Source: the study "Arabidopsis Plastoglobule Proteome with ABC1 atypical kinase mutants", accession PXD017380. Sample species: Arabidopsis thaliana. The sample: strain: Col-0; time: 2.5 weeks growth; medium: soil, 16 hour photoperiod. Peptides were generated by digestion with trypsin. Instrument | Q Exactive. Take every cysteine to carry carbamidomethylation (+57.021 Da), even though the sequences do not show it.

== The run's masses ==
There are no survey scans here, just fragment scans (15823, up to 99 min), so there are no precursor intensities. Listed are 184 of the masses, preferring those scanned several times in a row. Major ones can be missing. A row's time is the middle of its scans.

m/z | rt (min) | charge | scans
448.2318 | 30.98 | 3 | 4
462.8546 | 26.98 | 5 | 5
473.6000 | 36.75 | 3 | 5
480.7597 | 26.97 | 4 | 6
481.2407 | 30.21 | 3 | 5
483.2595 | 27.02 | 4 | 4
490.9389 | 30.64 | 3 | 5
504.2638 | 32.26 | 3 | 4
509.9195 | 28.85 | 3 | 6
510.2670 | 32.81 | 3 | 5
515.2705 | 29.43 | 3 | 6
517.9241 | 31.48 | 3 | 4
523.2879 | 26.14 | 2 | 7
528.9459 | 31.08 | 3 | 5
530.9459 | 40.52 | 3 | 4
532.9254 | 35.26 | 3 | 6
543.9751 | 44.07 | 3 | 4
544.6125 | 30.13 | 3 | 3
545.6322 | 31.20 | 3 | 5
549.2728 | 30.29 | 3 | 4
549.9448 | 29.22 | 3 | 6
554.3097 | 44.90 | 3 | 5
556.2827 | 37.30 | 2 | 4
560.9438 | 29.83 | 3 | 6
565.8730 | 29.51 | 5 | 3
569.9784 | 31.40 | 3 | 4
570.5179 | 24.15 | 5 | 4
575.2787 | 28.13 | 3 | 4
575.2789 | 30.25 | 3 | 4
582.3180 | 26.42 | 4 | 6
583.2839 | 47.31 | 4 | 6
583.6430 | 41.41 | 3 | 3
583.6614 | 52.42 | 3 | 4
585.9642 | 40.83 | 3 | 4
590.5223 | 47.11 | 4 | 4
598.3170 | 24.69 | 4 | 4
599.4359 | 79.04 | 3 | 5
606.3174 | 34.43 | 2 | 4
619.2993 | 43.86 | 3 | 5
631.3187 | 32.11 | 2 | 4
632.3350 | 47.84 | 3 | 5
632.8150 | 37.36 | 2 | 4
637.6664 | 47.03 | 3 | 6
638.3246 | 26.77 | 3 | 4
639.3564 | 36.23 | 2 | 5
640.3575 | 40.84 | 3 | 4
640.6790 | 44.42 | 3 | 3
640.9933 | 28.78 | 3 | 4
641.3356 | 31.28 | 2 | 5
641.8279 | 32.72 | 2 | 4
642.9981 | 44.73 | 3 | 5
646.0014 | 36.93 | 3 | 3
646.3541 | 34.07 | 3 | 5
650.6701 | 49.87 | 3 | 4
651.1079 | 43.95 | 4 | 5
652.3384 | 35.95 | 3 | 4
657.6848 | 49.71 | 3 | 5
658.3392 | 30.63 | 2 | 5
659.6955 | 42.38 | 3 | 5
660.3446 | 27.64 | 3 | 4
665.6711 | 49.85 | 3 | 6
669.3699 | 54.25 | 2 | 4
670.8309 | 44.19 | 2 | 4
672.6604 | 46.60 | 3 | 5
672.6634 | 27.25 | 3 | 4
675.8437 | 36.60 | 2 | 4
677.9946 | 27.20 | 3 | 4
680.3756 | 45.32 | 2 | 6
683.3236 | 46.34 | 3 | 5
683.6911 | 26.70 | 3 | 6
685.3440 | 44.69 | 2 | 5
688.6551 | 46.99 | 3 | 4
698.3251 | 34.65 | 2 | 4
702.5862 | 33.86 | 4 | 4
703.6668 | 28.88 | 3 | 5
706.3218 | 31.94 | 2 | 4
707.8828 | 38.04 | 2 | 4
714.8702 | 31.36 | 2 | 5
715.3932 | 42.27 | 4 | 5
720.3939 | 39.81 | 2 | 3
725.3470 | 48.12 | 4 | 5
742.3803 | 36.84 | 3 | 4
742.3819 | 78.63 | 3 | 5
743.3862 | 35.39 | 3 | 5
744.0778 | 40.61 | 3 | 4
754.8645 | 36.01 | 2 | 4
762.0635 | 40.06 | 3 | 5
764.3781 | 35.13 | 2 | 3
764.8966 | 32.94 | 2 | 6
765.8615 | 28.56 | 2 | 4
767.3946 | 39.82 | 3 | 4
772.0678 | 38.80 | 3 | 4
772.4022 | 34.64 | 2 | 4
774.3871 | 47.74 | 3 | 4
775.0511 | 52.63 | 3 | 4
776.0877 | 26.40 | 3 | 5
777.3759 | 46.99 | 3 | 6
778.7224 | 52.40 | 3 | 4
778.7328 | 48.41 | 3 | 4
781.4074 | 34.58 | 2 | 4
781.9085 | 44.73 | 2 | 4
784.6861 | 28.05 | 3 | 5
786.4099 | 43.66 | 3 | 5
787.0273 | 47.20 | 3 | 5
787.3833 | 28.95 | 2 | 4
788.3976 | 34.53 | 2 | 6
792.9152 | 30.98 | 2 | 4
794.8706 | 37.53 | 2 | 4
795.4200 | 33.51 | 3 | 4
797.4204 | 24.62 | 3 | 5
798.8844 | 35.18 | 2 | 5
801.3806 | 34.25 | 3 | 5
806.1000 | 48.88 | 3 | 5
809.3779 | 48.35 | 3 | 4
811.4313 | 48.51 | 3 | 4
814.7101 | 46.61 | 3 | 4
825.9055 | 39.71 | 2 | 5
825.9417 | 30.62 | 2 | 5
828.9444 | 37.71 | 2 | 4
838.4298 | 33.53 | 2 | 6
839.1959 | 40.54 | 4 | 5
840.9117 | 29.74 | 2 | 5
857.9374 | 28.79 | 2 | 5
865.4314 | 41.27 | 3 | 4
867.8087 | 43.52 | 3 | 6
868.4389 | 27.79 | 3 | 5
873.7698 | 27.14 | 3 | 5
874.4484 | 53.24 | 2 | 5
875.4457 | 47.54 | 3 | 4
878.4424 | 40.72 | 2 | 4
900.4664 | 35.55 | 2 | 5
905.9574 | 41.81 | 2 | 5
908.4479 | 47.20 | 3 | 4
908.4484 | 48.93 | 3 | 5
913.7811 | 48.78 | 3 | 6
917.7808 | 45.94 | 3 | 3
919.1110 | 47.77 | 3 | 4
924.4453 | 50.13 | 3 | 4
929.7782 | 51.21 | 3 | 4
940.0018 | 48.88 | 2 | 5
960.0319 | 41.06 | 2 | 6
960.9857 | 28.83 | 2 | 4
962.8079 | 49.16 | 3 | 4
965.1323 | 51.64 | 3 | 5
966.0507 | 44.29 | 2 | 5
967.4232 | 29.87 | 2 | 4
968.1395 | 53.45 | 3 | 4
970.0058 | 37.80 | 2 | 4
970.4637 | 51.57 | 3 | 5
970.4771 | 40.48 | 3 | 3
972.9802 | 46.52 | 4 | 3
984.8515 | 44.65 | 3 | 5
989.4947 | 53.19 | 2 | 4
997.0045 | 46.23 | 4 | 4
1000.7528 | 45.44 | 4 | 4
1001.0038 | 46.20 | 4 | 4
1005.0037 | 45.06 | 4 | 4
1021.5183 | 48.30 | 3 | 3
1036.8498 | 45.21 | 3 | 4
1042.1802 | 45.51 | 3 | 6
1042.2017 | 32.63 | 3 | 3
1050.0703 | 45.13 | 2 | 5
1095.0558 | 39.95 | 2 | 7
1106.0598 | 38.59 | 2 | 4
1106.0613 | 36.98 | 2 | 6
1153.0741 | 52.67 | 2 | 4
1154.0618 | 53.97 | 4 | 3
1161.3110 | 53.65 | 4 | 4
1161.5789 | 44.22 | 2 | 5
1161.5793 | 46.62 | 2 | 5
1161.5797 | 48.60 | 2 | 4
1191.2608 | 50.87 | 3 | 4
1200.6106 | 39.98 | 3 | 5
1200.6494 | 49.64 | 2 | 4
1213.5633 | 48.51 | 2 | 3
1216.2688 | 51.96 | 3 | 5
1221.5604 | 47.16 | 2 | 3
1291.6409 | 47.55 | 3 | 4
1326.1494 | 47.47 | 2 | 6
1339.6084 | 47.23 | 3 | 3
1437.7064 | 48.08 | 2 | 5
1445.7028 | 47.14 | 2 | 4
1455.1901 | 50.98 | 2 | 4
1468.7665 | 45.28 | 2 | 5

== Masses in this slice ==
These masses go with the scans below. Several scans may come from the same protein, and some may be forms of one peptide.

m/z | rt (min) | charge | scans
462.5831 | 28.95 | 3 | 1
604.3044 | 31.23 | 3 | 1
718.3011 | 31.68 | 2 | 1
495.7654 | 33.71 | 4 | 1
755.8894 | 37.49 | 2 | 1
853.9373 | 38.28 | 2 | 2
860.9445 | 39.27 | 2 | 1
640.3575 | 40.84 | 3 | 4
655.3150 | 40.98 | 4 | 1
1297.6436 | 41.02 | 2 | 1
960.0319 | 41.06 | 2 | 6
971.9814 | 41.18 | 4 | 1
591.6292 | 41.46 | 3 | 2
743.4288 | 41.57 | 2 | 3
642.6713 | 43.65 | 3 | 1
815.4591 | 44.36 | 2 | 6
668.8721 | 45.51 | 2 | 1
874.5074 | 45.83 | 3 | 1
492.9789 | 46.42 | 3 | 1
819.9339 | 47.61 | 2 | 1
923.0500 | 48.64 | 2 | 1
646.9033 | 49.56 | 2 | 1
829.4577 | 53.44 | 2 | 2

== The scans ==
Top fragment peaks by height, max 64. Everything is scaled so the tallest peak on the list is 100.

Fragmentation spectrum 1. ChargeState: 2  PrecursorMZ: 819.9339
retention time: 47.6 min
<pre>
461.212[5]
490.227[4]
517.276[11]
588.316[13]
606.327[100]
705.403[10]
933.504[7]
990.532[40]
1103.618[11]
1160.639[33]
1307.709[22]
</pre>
Interpretation: SLMFGLGDLVPFTNK (0.99)
Protein: Allene oxide cyclase 2, chloroplastic (AOC2, Q9LS02)
Ion assignments: y5 606.327, y9 990.532, y11 1160.639, y12 1307.709, y5-H2O 588.316, y10 1103.618, y6 705.403, y8 933.504

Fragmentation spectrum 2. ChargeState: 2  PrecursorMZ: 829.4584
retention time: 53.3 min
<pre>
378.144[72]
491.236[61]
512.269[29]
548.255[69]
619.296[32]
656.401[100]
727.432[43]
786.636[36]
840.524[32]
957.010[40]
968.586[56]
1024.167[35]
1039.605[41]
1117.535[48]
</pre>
Interpretation: (fo)-FAMLGAAGAIAPEILGK (0.90)
Protein: Photosystem I chlorophyll a/b-binding protein 3-1, chloroplastic (LHCA3, Q9SY97)
Ion assignments: y6 656.401, b3 378.144, b5 548.255, b4 491.236, y10 968.586, y7 727.432, y11 1039.605, y8 840.524, b6 619.296

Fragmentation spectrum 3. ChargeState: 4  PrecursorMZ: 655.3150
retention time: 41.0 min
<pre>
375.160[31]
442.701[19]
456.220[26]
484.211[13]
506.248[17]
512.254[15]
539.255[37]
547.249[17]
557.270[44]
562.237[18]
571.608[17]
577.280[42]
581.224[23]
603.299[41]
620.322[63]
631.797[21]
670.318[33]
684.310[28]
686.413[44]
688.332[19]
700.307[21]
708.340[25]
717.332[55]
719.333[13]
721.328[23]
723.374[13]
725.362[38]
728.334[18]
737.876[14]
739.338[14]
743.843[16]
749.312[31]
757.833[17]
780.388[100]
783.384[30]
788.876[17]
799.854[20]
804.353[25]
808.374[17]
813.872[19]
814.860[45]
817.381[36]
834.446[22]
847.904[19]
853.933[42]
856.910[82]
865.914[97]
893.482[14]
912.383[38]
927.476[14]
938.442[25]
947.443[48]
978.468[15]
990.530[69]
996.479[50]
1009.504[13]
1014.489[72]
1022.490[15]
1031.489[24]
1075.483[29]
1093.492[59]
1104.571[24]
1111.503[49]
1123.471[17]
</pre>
Interpretation: no peptide assigned

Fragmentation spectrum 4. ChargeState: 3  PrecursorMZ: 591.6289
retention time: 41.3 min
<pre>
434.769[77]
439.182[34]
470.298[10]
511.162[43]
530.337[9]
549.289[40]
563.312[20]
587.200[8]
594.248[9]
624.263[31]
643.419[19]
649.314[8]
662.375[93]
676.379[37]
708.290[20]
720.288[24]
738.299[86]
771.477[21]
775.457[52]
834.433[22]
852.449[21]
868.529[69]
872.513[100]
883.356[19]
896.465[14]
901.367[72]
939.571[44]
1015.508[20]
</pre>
Interpretation: SGGLGDLNYPLVSDITK plus an aluminium ion in place of three protons (+23.958 Da), site not determined (0.40)
Protein: 2-Cys peroxiredoxin BAS1-like, chloroplastic (At5g06290, Q9C5R8), if the peptide is right
Ion assignments: y8 872.513, y6 662.375, b8 738.299, b9 901.367, y7 775.457, b7 624.263, b8-H2O 720.288, y5 563.312, b9-H2O 883.356

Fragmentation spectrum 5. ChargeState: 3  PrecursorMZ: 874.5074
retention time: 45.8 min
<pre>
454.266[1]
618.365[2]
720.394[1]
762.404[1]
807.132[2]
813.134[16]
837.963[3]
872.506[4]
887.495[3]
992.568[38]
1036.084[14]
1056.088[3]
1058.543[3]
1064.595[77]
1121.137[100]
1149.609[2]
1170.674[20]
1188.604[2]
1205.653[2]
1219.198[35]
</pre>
Interpretation: AIPVIGSPLVELLRGSASVGQSTLTR (0.90)
Protein: Cytochrome b6 (petB, P56773)
Ion assignments: y22²⁺ 1121.137, y21²⁺ 1064.595, y19²⁺ 992.568, y24²⁺ 1219.198, y23²⁺ 1170.674, y24³⁺ 813.134, y20²⁺ 1036.084, b18-NH3²⁺ 872.506, y21-NH3²⁺ 1056.088, y17²⁺ 887.495, y16²⁺ 837.963, PVIGS internal 454.266

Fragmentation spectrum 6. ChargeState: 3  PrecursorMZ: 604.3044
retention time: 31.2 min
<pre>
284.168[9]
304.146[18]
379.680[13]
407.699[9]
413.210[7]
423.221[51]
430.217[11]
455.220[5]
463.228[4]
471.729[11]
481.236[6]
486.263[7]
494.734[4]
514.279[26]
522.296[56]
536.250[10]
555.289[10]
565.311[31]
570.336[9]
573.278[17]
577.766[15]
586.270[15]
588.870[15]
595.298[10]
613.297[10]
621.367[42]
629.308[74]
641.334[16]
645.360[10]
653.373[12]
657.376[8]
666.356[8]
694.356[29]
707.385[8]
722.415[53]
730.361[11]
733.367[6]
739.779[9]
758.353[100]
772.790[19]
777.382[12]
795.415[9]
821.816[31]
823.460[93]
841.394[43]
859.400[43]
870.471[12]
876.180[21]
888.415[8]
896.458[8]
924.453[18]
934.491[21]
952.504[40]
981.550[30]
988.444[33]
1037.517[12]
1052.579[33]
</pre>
Interpretation: M(ox)RPLDETETTVVFEK (0.99)
Protein: 60S ribosome subunit biogenesis protein NIP7 homolog (AXX17_At4g18460, A0A178UZN8)
Ion assignments: b6 758.353, y7 823.460, b5 629.308, y4 522.296, y6 722.415, y3 423.221, b7-H2O 841.394, b7 859.400, y5 621.367, y8 952.504, b8 988.444, b5-CH4SO 565.311, b6-CH4SO 694.356, b4 514.279, y8-H2O 934.491, b2 304.146, b6²⁺ 379.680, a6 730.361, b9-H2O²⁺ 536.250, y14³⁺ 555.289, b8²⁺ 494.734

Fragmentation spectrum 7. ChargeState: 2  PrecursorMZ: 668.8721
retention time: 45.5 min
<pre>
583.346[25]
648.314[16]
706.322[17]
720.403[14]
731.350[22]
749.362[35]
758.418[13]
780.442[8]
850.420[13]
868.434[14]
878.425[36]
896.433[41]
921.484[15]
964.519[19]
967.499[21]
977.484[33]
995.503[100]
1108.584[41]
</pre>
Interpretation: FYSLHTFVLPL (0.98)
Protein: Cytochrome b6 (petB, P56773)
Ion assignments: b8 995.503, b7 896.433, b9 1108.584, b7-H2O 878.425, b6 749.362, b8-H2O 977.484, b6-H2O 731.350, a8 967.499, b5 648.314, a7 868.434

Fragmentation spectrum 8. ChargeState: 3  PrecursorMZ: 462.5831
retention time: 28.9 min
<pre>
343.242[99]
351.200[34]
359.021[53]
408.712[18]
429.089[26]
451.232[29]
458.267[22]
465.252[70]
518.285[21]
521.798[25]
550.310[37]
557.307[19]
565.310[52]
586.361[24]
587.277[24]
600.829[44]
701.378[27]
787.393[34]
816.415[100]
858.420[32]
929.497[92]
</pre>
Interpretation: NAASLLDDKDPVK (0.99)
Protein: Plasma membrane fusion protein (At5g42765, F4K329)
Ion assignments: y7 816.415, y3 343.242, y8 929.497, y8²⁺ 465.252, y10²⁺ 565.310, y11²⁺ 600.829, y6²⁺ 351.200, y6 701.378, y9²⁺ 521.798, y5 586.361, y4 458.267, y7²⁺ 408.712

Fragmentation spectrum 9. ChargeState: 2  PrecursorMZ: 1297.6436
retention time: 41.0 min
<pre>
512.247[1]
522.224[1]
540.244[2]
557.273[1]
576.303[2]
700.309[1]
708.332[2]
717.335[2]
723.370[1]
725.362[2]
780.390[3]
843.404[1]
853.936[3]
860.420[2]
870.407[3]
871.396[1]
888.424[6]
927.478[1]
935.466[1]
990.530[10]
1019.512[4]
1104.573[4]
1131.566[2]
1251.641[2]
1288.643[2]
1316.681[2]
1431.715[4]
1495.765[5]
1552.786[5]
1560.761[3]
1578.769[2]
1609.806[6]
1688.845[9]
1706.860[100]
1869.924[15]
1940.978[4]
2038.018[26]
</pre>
Interpretation: GLAGSGNPAYPGGPFFNPLGFGKDEK (0.99)
Protein: Photosystem I chlorophyll a/b-binding protein 3-1, chloroplastic (LHCA3, Q9SY97)
Ion assignments: y16 1706.860, y19 2038.018, y17 1869.924, y9 990.530, y16-H2O 1688.845, y15 1609.806, b10 888.424, y14 1552.786, y13 1495.765, y18 1940.978, y10 1104.573, y19²⁺ 1019.512, b10-H2O 870.407, y7 780.390, y16²⁺ 853.936, parent-H2O²⁺ 1288.643, y5 576.303, b9 725.362, b7-NH3 540.244, y11 1251.641, b9-NH3 708.332, y17²⁺ 935.466, b10-NH3 871.396, b7 557.273, y6 723.370

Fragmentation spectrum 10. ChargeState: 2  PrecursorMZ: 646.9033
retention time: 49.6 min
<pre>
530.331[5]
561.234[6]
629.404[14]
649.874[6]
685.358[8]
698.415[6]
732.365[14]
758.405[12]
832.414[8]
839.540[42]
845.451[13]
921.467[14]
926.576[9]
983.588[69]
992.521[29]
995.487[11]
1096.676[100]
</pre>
Interpretation: PVIGSPLVELLR (0.99)
Protein: Cytochrome b6 (petB, P56773)
Ion assignments: y10 1096.676, y9 983.588, y7 839.540, y5 629.404, y8 926.576, y4 530.331

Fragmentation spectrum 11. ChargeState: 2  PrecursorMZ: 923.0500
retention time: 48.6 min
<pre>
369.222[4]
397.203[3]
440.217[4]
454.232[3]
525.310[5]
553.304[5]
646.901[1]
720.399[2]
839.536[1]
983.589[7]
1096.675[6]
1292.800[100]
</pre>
Compared with scan 10, the neutral mass is about 552.29 Da heavier. The peaks in common include that scan's y7, y9 and y10.
Interpretation: GVPDAIPVIGSPLVELLR (0.90)
Protein: Cytochrome b6 (petB, P56773)
Ion assignments: y12 1292.800, y9 983.589, y10 1096.675, b6 553.304, b5 440.217, y7 839.536, y12²⁺ 646.901

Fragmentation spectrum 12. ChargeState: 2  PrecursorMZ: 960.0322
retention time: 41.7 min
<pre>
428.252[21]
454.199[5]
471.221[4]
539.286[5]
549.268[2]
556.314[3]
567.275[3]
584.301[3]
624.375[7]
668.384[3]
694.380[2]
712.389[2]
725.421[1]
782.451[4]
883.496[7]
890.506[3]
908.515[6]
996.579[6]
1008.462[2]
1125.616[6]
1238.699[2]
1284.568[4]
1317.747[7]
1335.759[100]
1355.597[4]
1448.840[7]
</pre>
Interpretation: GLANDLPLELTGTPVPPSK (0.99)
Protein: Allene oxide cyclase 2, chloroplastic (AOC2, Q9LS02)
Ion assignments: y13 1335.759, y4 428.252, y14 1448.840, y6 624.375, y9 883.496, y13-H2O 1317.747, y11 1125.616, y10 996.579, b5-NH3 454.199, y8 782.451, b5 471.221, b6-NH3 567.275, y13²⁺ 668.384, b6 584.301, a6 556.314, y12 1238.699, y7 725.421

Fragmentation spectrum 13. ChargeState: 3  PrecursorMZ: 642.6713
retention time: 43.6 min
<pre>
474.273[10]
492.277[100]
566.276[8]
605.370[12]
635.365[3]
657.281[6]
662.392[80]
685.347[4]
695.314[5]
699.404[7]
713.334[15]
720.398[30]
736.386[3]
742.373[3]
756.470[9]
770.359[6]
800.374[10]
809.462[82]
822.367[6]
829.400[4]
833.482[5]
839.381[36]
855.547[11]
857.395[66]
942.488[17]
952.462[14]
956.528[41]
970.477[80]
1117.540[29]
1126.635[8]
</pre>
Interpretation: TVHNNFSGLFFGLPFTK (0.99)
Protein: Rhodanese-like domain-containing protein 9, chloroplastic (STR9, O48529)
Ion assignments: y4 492.277, y7 809.462, y6 662.392, b9 970.477, b8 857.395, y8 956.528, b8-H2O 839.381, b10 1117.540, a9 942.488, b6 713.334, b9-H2O 952.462, y5 605.370, b7 800.374, y4-H2O 474.273, y10 1126.635, b5 566.276, a8 829.400, a6 685.347

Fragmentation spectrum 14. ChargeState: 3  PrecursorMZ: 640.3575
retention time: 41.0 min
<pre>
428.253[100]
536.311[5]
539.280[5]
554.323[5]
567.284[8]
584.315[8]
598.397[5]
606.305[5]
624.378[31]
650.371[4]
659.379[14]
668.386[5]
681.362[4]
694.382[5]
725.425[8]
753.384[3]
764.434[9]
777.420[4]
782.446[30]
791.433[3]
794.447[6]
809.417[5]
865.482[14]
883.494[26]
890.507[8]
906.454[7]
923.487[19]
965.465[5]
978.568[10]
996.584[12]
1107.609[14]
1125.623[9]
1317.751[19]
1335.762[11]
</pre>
The same neutral mass as scan 12, in a different charge state. Recurring here: scan 12's y6, y7, y8, y9, y10, y11, y13 and y13²⁺.
Interpretation: GLANDLPLELTGTPVPPSK (0.99)
Protein: Allene oxide cyclase 2, chloroplastic (AOC2, Q9LS02)
Ion assignments: y4 428.253, y6 624.378, y8 782.446, y9 883.494, y13-H2O 1317.751, b9 923.487, y13-H2O²⁺ 659.379, y11-H2O 1107.609, y9-H2O 865.482, y10 996.584, y13 1335.762, y10-H2O 978.568, y8-H2O 764.434, y11 1125.623, y7 725.425, b6-NH3 567.284, b8 794.447, PLELT internal 554.323, y13²⁺ 668.386, b7 681.362, b8-NH3 777.420

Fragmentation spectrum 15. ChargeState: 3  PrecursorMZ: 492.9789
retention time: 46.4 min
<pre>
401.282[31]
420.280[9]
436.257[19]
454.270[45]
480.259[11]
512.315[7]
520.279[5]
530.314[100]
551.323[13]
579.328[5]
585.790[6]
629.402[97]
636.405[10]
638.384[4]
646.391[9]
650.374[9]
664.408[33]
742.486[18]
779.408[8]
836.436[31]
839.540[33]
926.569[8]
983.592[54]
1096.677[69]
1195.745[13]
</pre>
Compared with scan 10, the neutral mass is about 184.12 Da heavier. Recurring here: that scan's y5, y7, y8, y9 and y10.
Interpretation: AIPVIGSPLVELLR (0.99)
Protein: Cytochrome b6 (petB, P56773)
Ion assignments: y5 629.402, y10 1096.677, y9 983.592, PVIGS internal 454.270, y7 839.540, y6 742.486, y11 1195.745, PVIGSP internal 551.323, y8 926.569, y4-H2O 512.315, b7 638.384

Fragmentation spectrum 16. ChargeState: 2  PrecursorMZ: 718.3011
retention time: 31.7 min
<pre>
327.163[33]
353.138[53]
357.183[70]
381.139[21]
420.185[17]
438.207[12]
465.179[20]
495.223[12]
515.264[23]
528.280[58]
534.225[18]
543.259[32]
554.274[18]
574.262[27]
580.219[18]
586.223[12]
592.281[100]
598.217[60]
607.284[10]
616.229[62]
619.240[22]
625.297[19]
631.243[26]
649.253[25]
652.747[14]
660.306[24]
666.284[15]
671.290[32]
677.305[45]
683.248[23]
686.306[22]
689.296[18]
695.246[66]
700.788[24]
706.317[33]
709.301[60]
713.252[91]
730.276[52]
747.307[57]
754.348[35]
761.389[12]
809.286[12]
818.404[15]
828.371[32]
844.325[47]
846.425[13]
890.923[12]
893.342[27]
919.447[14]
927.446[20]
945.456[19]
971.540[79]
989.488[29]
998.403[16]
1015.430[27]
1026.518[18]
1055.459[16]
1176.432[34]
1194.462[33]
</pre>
Interpretation: LQDWYNPGSM(ox)GK plus an aluminium ion in place of three protons (+23.958 Da), site not determined (0.80); or LQDWYNP(ox)GSMGK plus an aluminium ion in place of three protons (+23.958 Da), site not determined (0.10)
The peaks do not settle the modification site.
Protein: Photosystem I chlorophyll a/b-binding protein 3-1, chloroplastic (LHCA3, Q9SY97)
Ion assignments, assuming the first: y6 592.281, b5-NH3 713.252, parent-H2O²⁺ 709.301, y6-CH4SO 528.280, a3 353.138, b5 730.276, b6 844.325, y10-H2O 1176.432, y10 1194.462, y7 706.317, y6-H2O 574.262, parent-CH4SO²⁺ 686.306, b3 381.139, y7-NH3 689.296, y4-H2O 420.185, b8 998.403, y9 1055.459, y11-H2O²⁺ 652.747, y4 438.207, y5 495.223

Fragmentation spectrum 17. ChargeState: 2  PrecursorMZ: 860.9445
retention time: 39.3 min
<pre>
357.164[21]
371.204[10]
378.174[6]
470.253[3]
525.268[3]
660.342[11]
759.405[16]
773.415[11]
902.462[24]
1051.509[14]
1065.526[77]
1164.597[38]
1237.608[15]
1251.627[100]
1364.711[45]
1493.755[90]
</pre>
Interpretation: VQELSVYEINE(me)LDR (0.35); or VQELSVYEINELD(me)R (0.25); or VQELSVYE(me)INELDR (0.20); or VQELSVYEINELDR(me) (0.05)
The peaks do not settle the modification site.
Protein: Allene oxide cyclase 2, chloroplastic (AOC2, Q9LS02)
Ion assignments, assuming the first: y10 1251.627, y12 1493.755, y8 1065.526, y11 1364.711, y9 1164.597, y7 902.462, y6 773.415

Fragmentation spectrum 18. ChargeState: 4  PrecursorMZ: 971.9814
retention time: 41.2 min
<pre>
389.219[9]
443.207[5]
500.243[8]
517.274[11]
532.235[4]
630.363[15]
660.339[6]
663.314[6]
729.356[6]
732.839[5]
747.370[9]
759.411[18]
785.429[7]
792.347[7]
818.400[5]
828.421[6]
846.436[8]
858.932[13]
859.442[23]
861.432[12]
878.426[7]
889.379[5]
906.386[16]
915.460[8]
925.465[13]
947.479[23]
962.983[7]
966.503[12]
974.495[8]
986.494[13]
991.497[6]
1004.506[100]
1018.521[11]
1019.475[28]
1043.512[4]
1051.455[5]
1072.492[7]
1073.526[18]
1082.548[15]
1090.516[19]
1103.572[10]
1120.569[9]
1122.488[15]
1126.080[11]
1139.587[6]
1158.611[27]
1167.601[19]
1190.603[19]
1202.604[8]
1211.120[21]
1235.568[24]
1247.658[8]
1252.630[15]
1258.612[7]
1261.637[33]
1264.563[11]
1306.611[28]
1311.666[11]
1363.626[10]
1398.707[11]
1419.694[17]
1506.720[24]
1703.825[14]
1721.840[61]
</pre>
Interpretation: unidentified

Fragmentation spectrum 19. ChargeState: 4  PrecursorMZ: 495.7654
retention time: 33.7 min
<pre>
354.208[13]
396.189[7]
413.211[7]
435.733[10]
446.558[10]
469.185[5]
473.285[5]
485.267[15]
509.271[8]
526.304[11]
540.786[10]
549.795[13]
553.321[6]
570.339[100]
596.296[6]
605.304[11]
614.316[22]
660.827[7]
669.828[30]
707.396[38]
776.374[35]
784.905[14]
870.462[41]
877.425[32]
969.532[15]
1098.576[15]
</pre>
Interpretation: NIAIGGVQEEVYHPNALR (0.99)
Protein: Aquaporin TIP1-2 (TIP1-2, Q41963)
Ion assignments: y5 570.339, y7 870.462, y6 707.396, y14-NH3²⁺ 776.374, y11-NH3²⁺ 669.828, y10²⁺ 614.316, y8²⁺ 485.267, y9 1098.576, y8 969.532, y14²⁺ 784.905, y9²⁺ 549.795, y6²⁺ 354.208, y10-H2O²⁺ 605.304, b6 526.304, y7²⁺ 435.733, y9-H2O²⁺ 540.786, b6-NH3 509.271, y5-NH3 553.321, y4 473.285

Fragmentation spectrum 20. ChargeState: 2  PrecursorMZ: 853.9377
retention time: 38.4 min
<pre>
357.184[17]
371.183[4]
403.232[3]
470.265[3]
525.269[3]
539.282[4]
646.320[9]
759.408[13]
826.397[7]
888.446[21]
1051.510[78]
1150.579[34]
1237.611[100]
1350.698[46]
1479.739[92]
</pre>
Interpretation: VQELSVYEINELDR (0.99)
Protein: Allene oxide cyclase 2, chloroplastic (AOC2, Q9LS02)
Ion assignments: y10 1237.611, y12 1479.739, y8 1051.510, y11 1350.698, y9 1150.579, y7 888.446, y6 759.408, y5 646.320, b5-H2O 539.282, y3 403.232, b4 470.265

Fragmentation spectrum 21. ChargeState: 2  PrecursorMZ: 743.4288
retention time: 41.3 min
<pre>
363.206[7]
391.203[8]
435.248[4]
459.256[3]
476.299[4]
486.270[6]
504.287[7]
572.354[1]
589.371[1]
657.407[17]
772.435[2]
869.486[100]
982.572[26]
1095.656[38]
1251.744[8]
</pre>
Interpretation: SFGVLIPDQGIALR (0.90)
Protein: 2-Cys peroxiredoxin BAS1-like, chloroplastic (At5g06290, Q9C5R8)
Ion assignments: y8 869.486, y10 1095.656, y9 982.572, y6 657.407, y12 1251.744, b4 391.203, a4 363.206, b5 504.287, b5-H2O 486.270, y8²⁺ 435.248, y7 772.435

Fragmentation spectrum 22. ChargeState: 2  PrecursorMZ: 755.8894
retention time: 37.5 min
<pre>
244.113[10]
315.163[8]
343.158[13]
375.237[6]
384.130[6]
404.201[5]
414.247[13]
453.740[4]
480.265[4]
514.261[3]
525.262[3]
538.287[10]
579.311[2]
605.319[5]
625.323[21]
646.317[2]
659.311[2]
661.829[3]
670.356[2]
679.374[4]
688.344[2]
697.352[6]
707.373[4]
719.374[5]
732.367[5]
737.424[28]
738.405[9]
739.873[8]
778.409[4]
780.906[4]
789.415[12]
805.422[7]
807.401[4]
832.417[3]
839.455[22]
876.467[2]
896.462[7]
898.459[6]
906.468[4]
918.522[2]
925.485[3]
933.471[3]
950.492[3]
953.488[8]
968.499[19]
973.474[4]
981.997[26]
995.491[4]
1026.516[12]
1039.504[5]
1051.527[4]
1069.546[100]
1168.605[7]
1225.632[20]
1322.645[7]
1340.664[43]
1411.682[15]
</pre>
Interpretation: VADGVTETISYLDK (0.99)
Protein: Plasma membrane fusion protein (At5g42765, F4K329)
Ion assignments: y9 1069.546, y12 1340.664, y7 839.455, y5 625.323, y11 1225.632, y8 968.499, y13 1411.682, b4 343.158, y4 538.287, y6 738.405, y10 1168.605, y12-H2O 1322.645, y13-H2O²⁺ 697.352, b10 973.474, y9-H2O 1051.527, y12-H2O²⁺ 661.829, b6-H2O 525.262, y8-H2O 950.492

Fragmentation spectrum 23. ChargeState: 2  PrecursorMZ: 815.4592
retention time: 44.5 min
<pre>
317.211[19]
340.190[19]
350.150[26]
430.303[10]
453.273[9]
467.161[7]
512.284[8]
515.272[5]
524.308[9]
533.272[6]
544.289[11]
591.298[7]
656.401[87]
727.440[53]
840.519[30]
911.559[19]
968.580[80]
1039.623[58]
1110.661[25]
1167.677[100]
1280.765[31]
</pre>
Against scan 2, the neutral mass is about 28.00 Da lighter. The peaks in common include that scan's y6, y7, y8, y10 and y11. Shifted by that mass: that scan's b3 to 350.150, b6 to 591.298.
Interpretation: FAMLGAAGAIAPEILGK (0.99)
Protein: Photosystem I chlorophyll a/b-binding protein 3-1, chloroplastic (LHCA3, Q9SY97)
Ion assignments: y13 1167.677, y6 656.401, y10 968.580, y11 1039.623, y7 727.440, y14 1280.765, y8 840.519, b3 350.150, y12 1110.661, PEI internal 340.190, y9 911.559, y4 430.303, PEIL internal 453.273, b6 591.298

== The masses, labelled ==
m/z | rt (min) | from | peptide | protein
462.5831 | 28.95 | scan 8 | NAASLLDDKDPVK | Plasma membrane fusion protein (F4K329)
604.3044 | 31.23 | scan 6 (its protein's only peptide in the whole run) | M(ox)RPLDETETTVVFEK | 60S ribosome subunit biogenesis protein NIP7 homolog (A0A178UZN8) (rests on one peptide)
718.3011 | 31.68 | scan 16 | LQDWYNPGSM(ox)GK and an aluminium ion in place of three protons (+23.958 Da), position not fixed by the fragments (site uncertain) | LHCA3
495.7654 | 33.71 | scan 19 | NIAIGGVQEEVYHPNALR | TIP1-2
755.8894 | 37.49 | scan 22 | VADGVTETISYLDK | Plasma membrane fusion protein (F4K329)
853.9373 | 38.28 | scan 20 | VQELSVYEINELDR | AOC2
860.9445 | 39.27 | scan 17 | VQELSVYEINE(me)LDR (site uncertain) | AOC2
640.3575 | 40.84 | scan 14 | GLANDLPLELTGTPVPPSK | AOC2
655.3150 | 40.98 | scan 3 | unknown | -
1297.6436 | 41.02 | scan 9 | GLAGSGNPAYPGGPFFNPLGFGKDEK | LHCA3
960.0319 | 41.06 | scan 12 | GLANDLPLELTGTPVPPSK | AOC2
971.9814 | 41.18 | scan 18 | unknown | -
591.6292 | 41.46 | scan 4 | SGGLGDLNYPLVSDITK, carrying an aluminium ion in place of three protons (+23.958 Da) at an undetermined site (only a guess) | At5g06290, if the peptide is right
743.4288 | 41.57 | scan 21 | SFGVLIPDQGIALR | At5g06290
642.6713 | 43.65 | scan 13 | TVHNNFSGLFFGLPFTK | STR9
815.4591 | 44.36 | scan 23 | FAMLGAAGAIAPEILGK | LHCA3
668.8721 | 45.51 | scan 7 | FYSLHTFVLPL | petB
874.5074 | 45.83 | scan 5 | AIPVIGSPLVELLRGSASVGQSTLTR | petB
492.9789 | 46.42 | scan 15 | AIPVIGSPLVELLR | petB
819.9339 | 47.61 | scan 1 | SLMFGLGDLVPFTNK | AOC2
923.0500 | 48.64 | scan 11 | GVPDAIPVIGSPLVELLR | petB
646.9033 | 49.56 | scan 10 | PVIGSPLVELLR | petB
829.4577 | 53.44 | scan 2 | (fo)-FAMLGAAGAIAPEILGK | LHCA3

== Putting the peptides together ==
- Scans 1, 12, 14, 17 and 20: 3 peptides of Allene oxide cyclase 2, chloroplastic (AOC2, Q9LS02). These scans cover residues 81-94, 105-119 and 213-231 of its 253 residues.
- Scans 2, 9, 16 and 23: 3 peptides of Photosystem I chlorophyll a/b-binding protein 3-1, chloroplastic (LHCA3, Q9SY97). These scans cover residues 106-122, 171-182 and 191-216 of its 273 residues.
- Scans 5, 7, 10, 11 and 15: 5 peptides of Cytochrome b6 (petB, P56773). These scans cover residues 153-193 of its 215 residues.
- Scans 8 and 22: 2 peptides of Plasma membrane fusion protein (At5g42765, F4K329). These scans cover residues 158-170 and 205-218 of its 229 residues.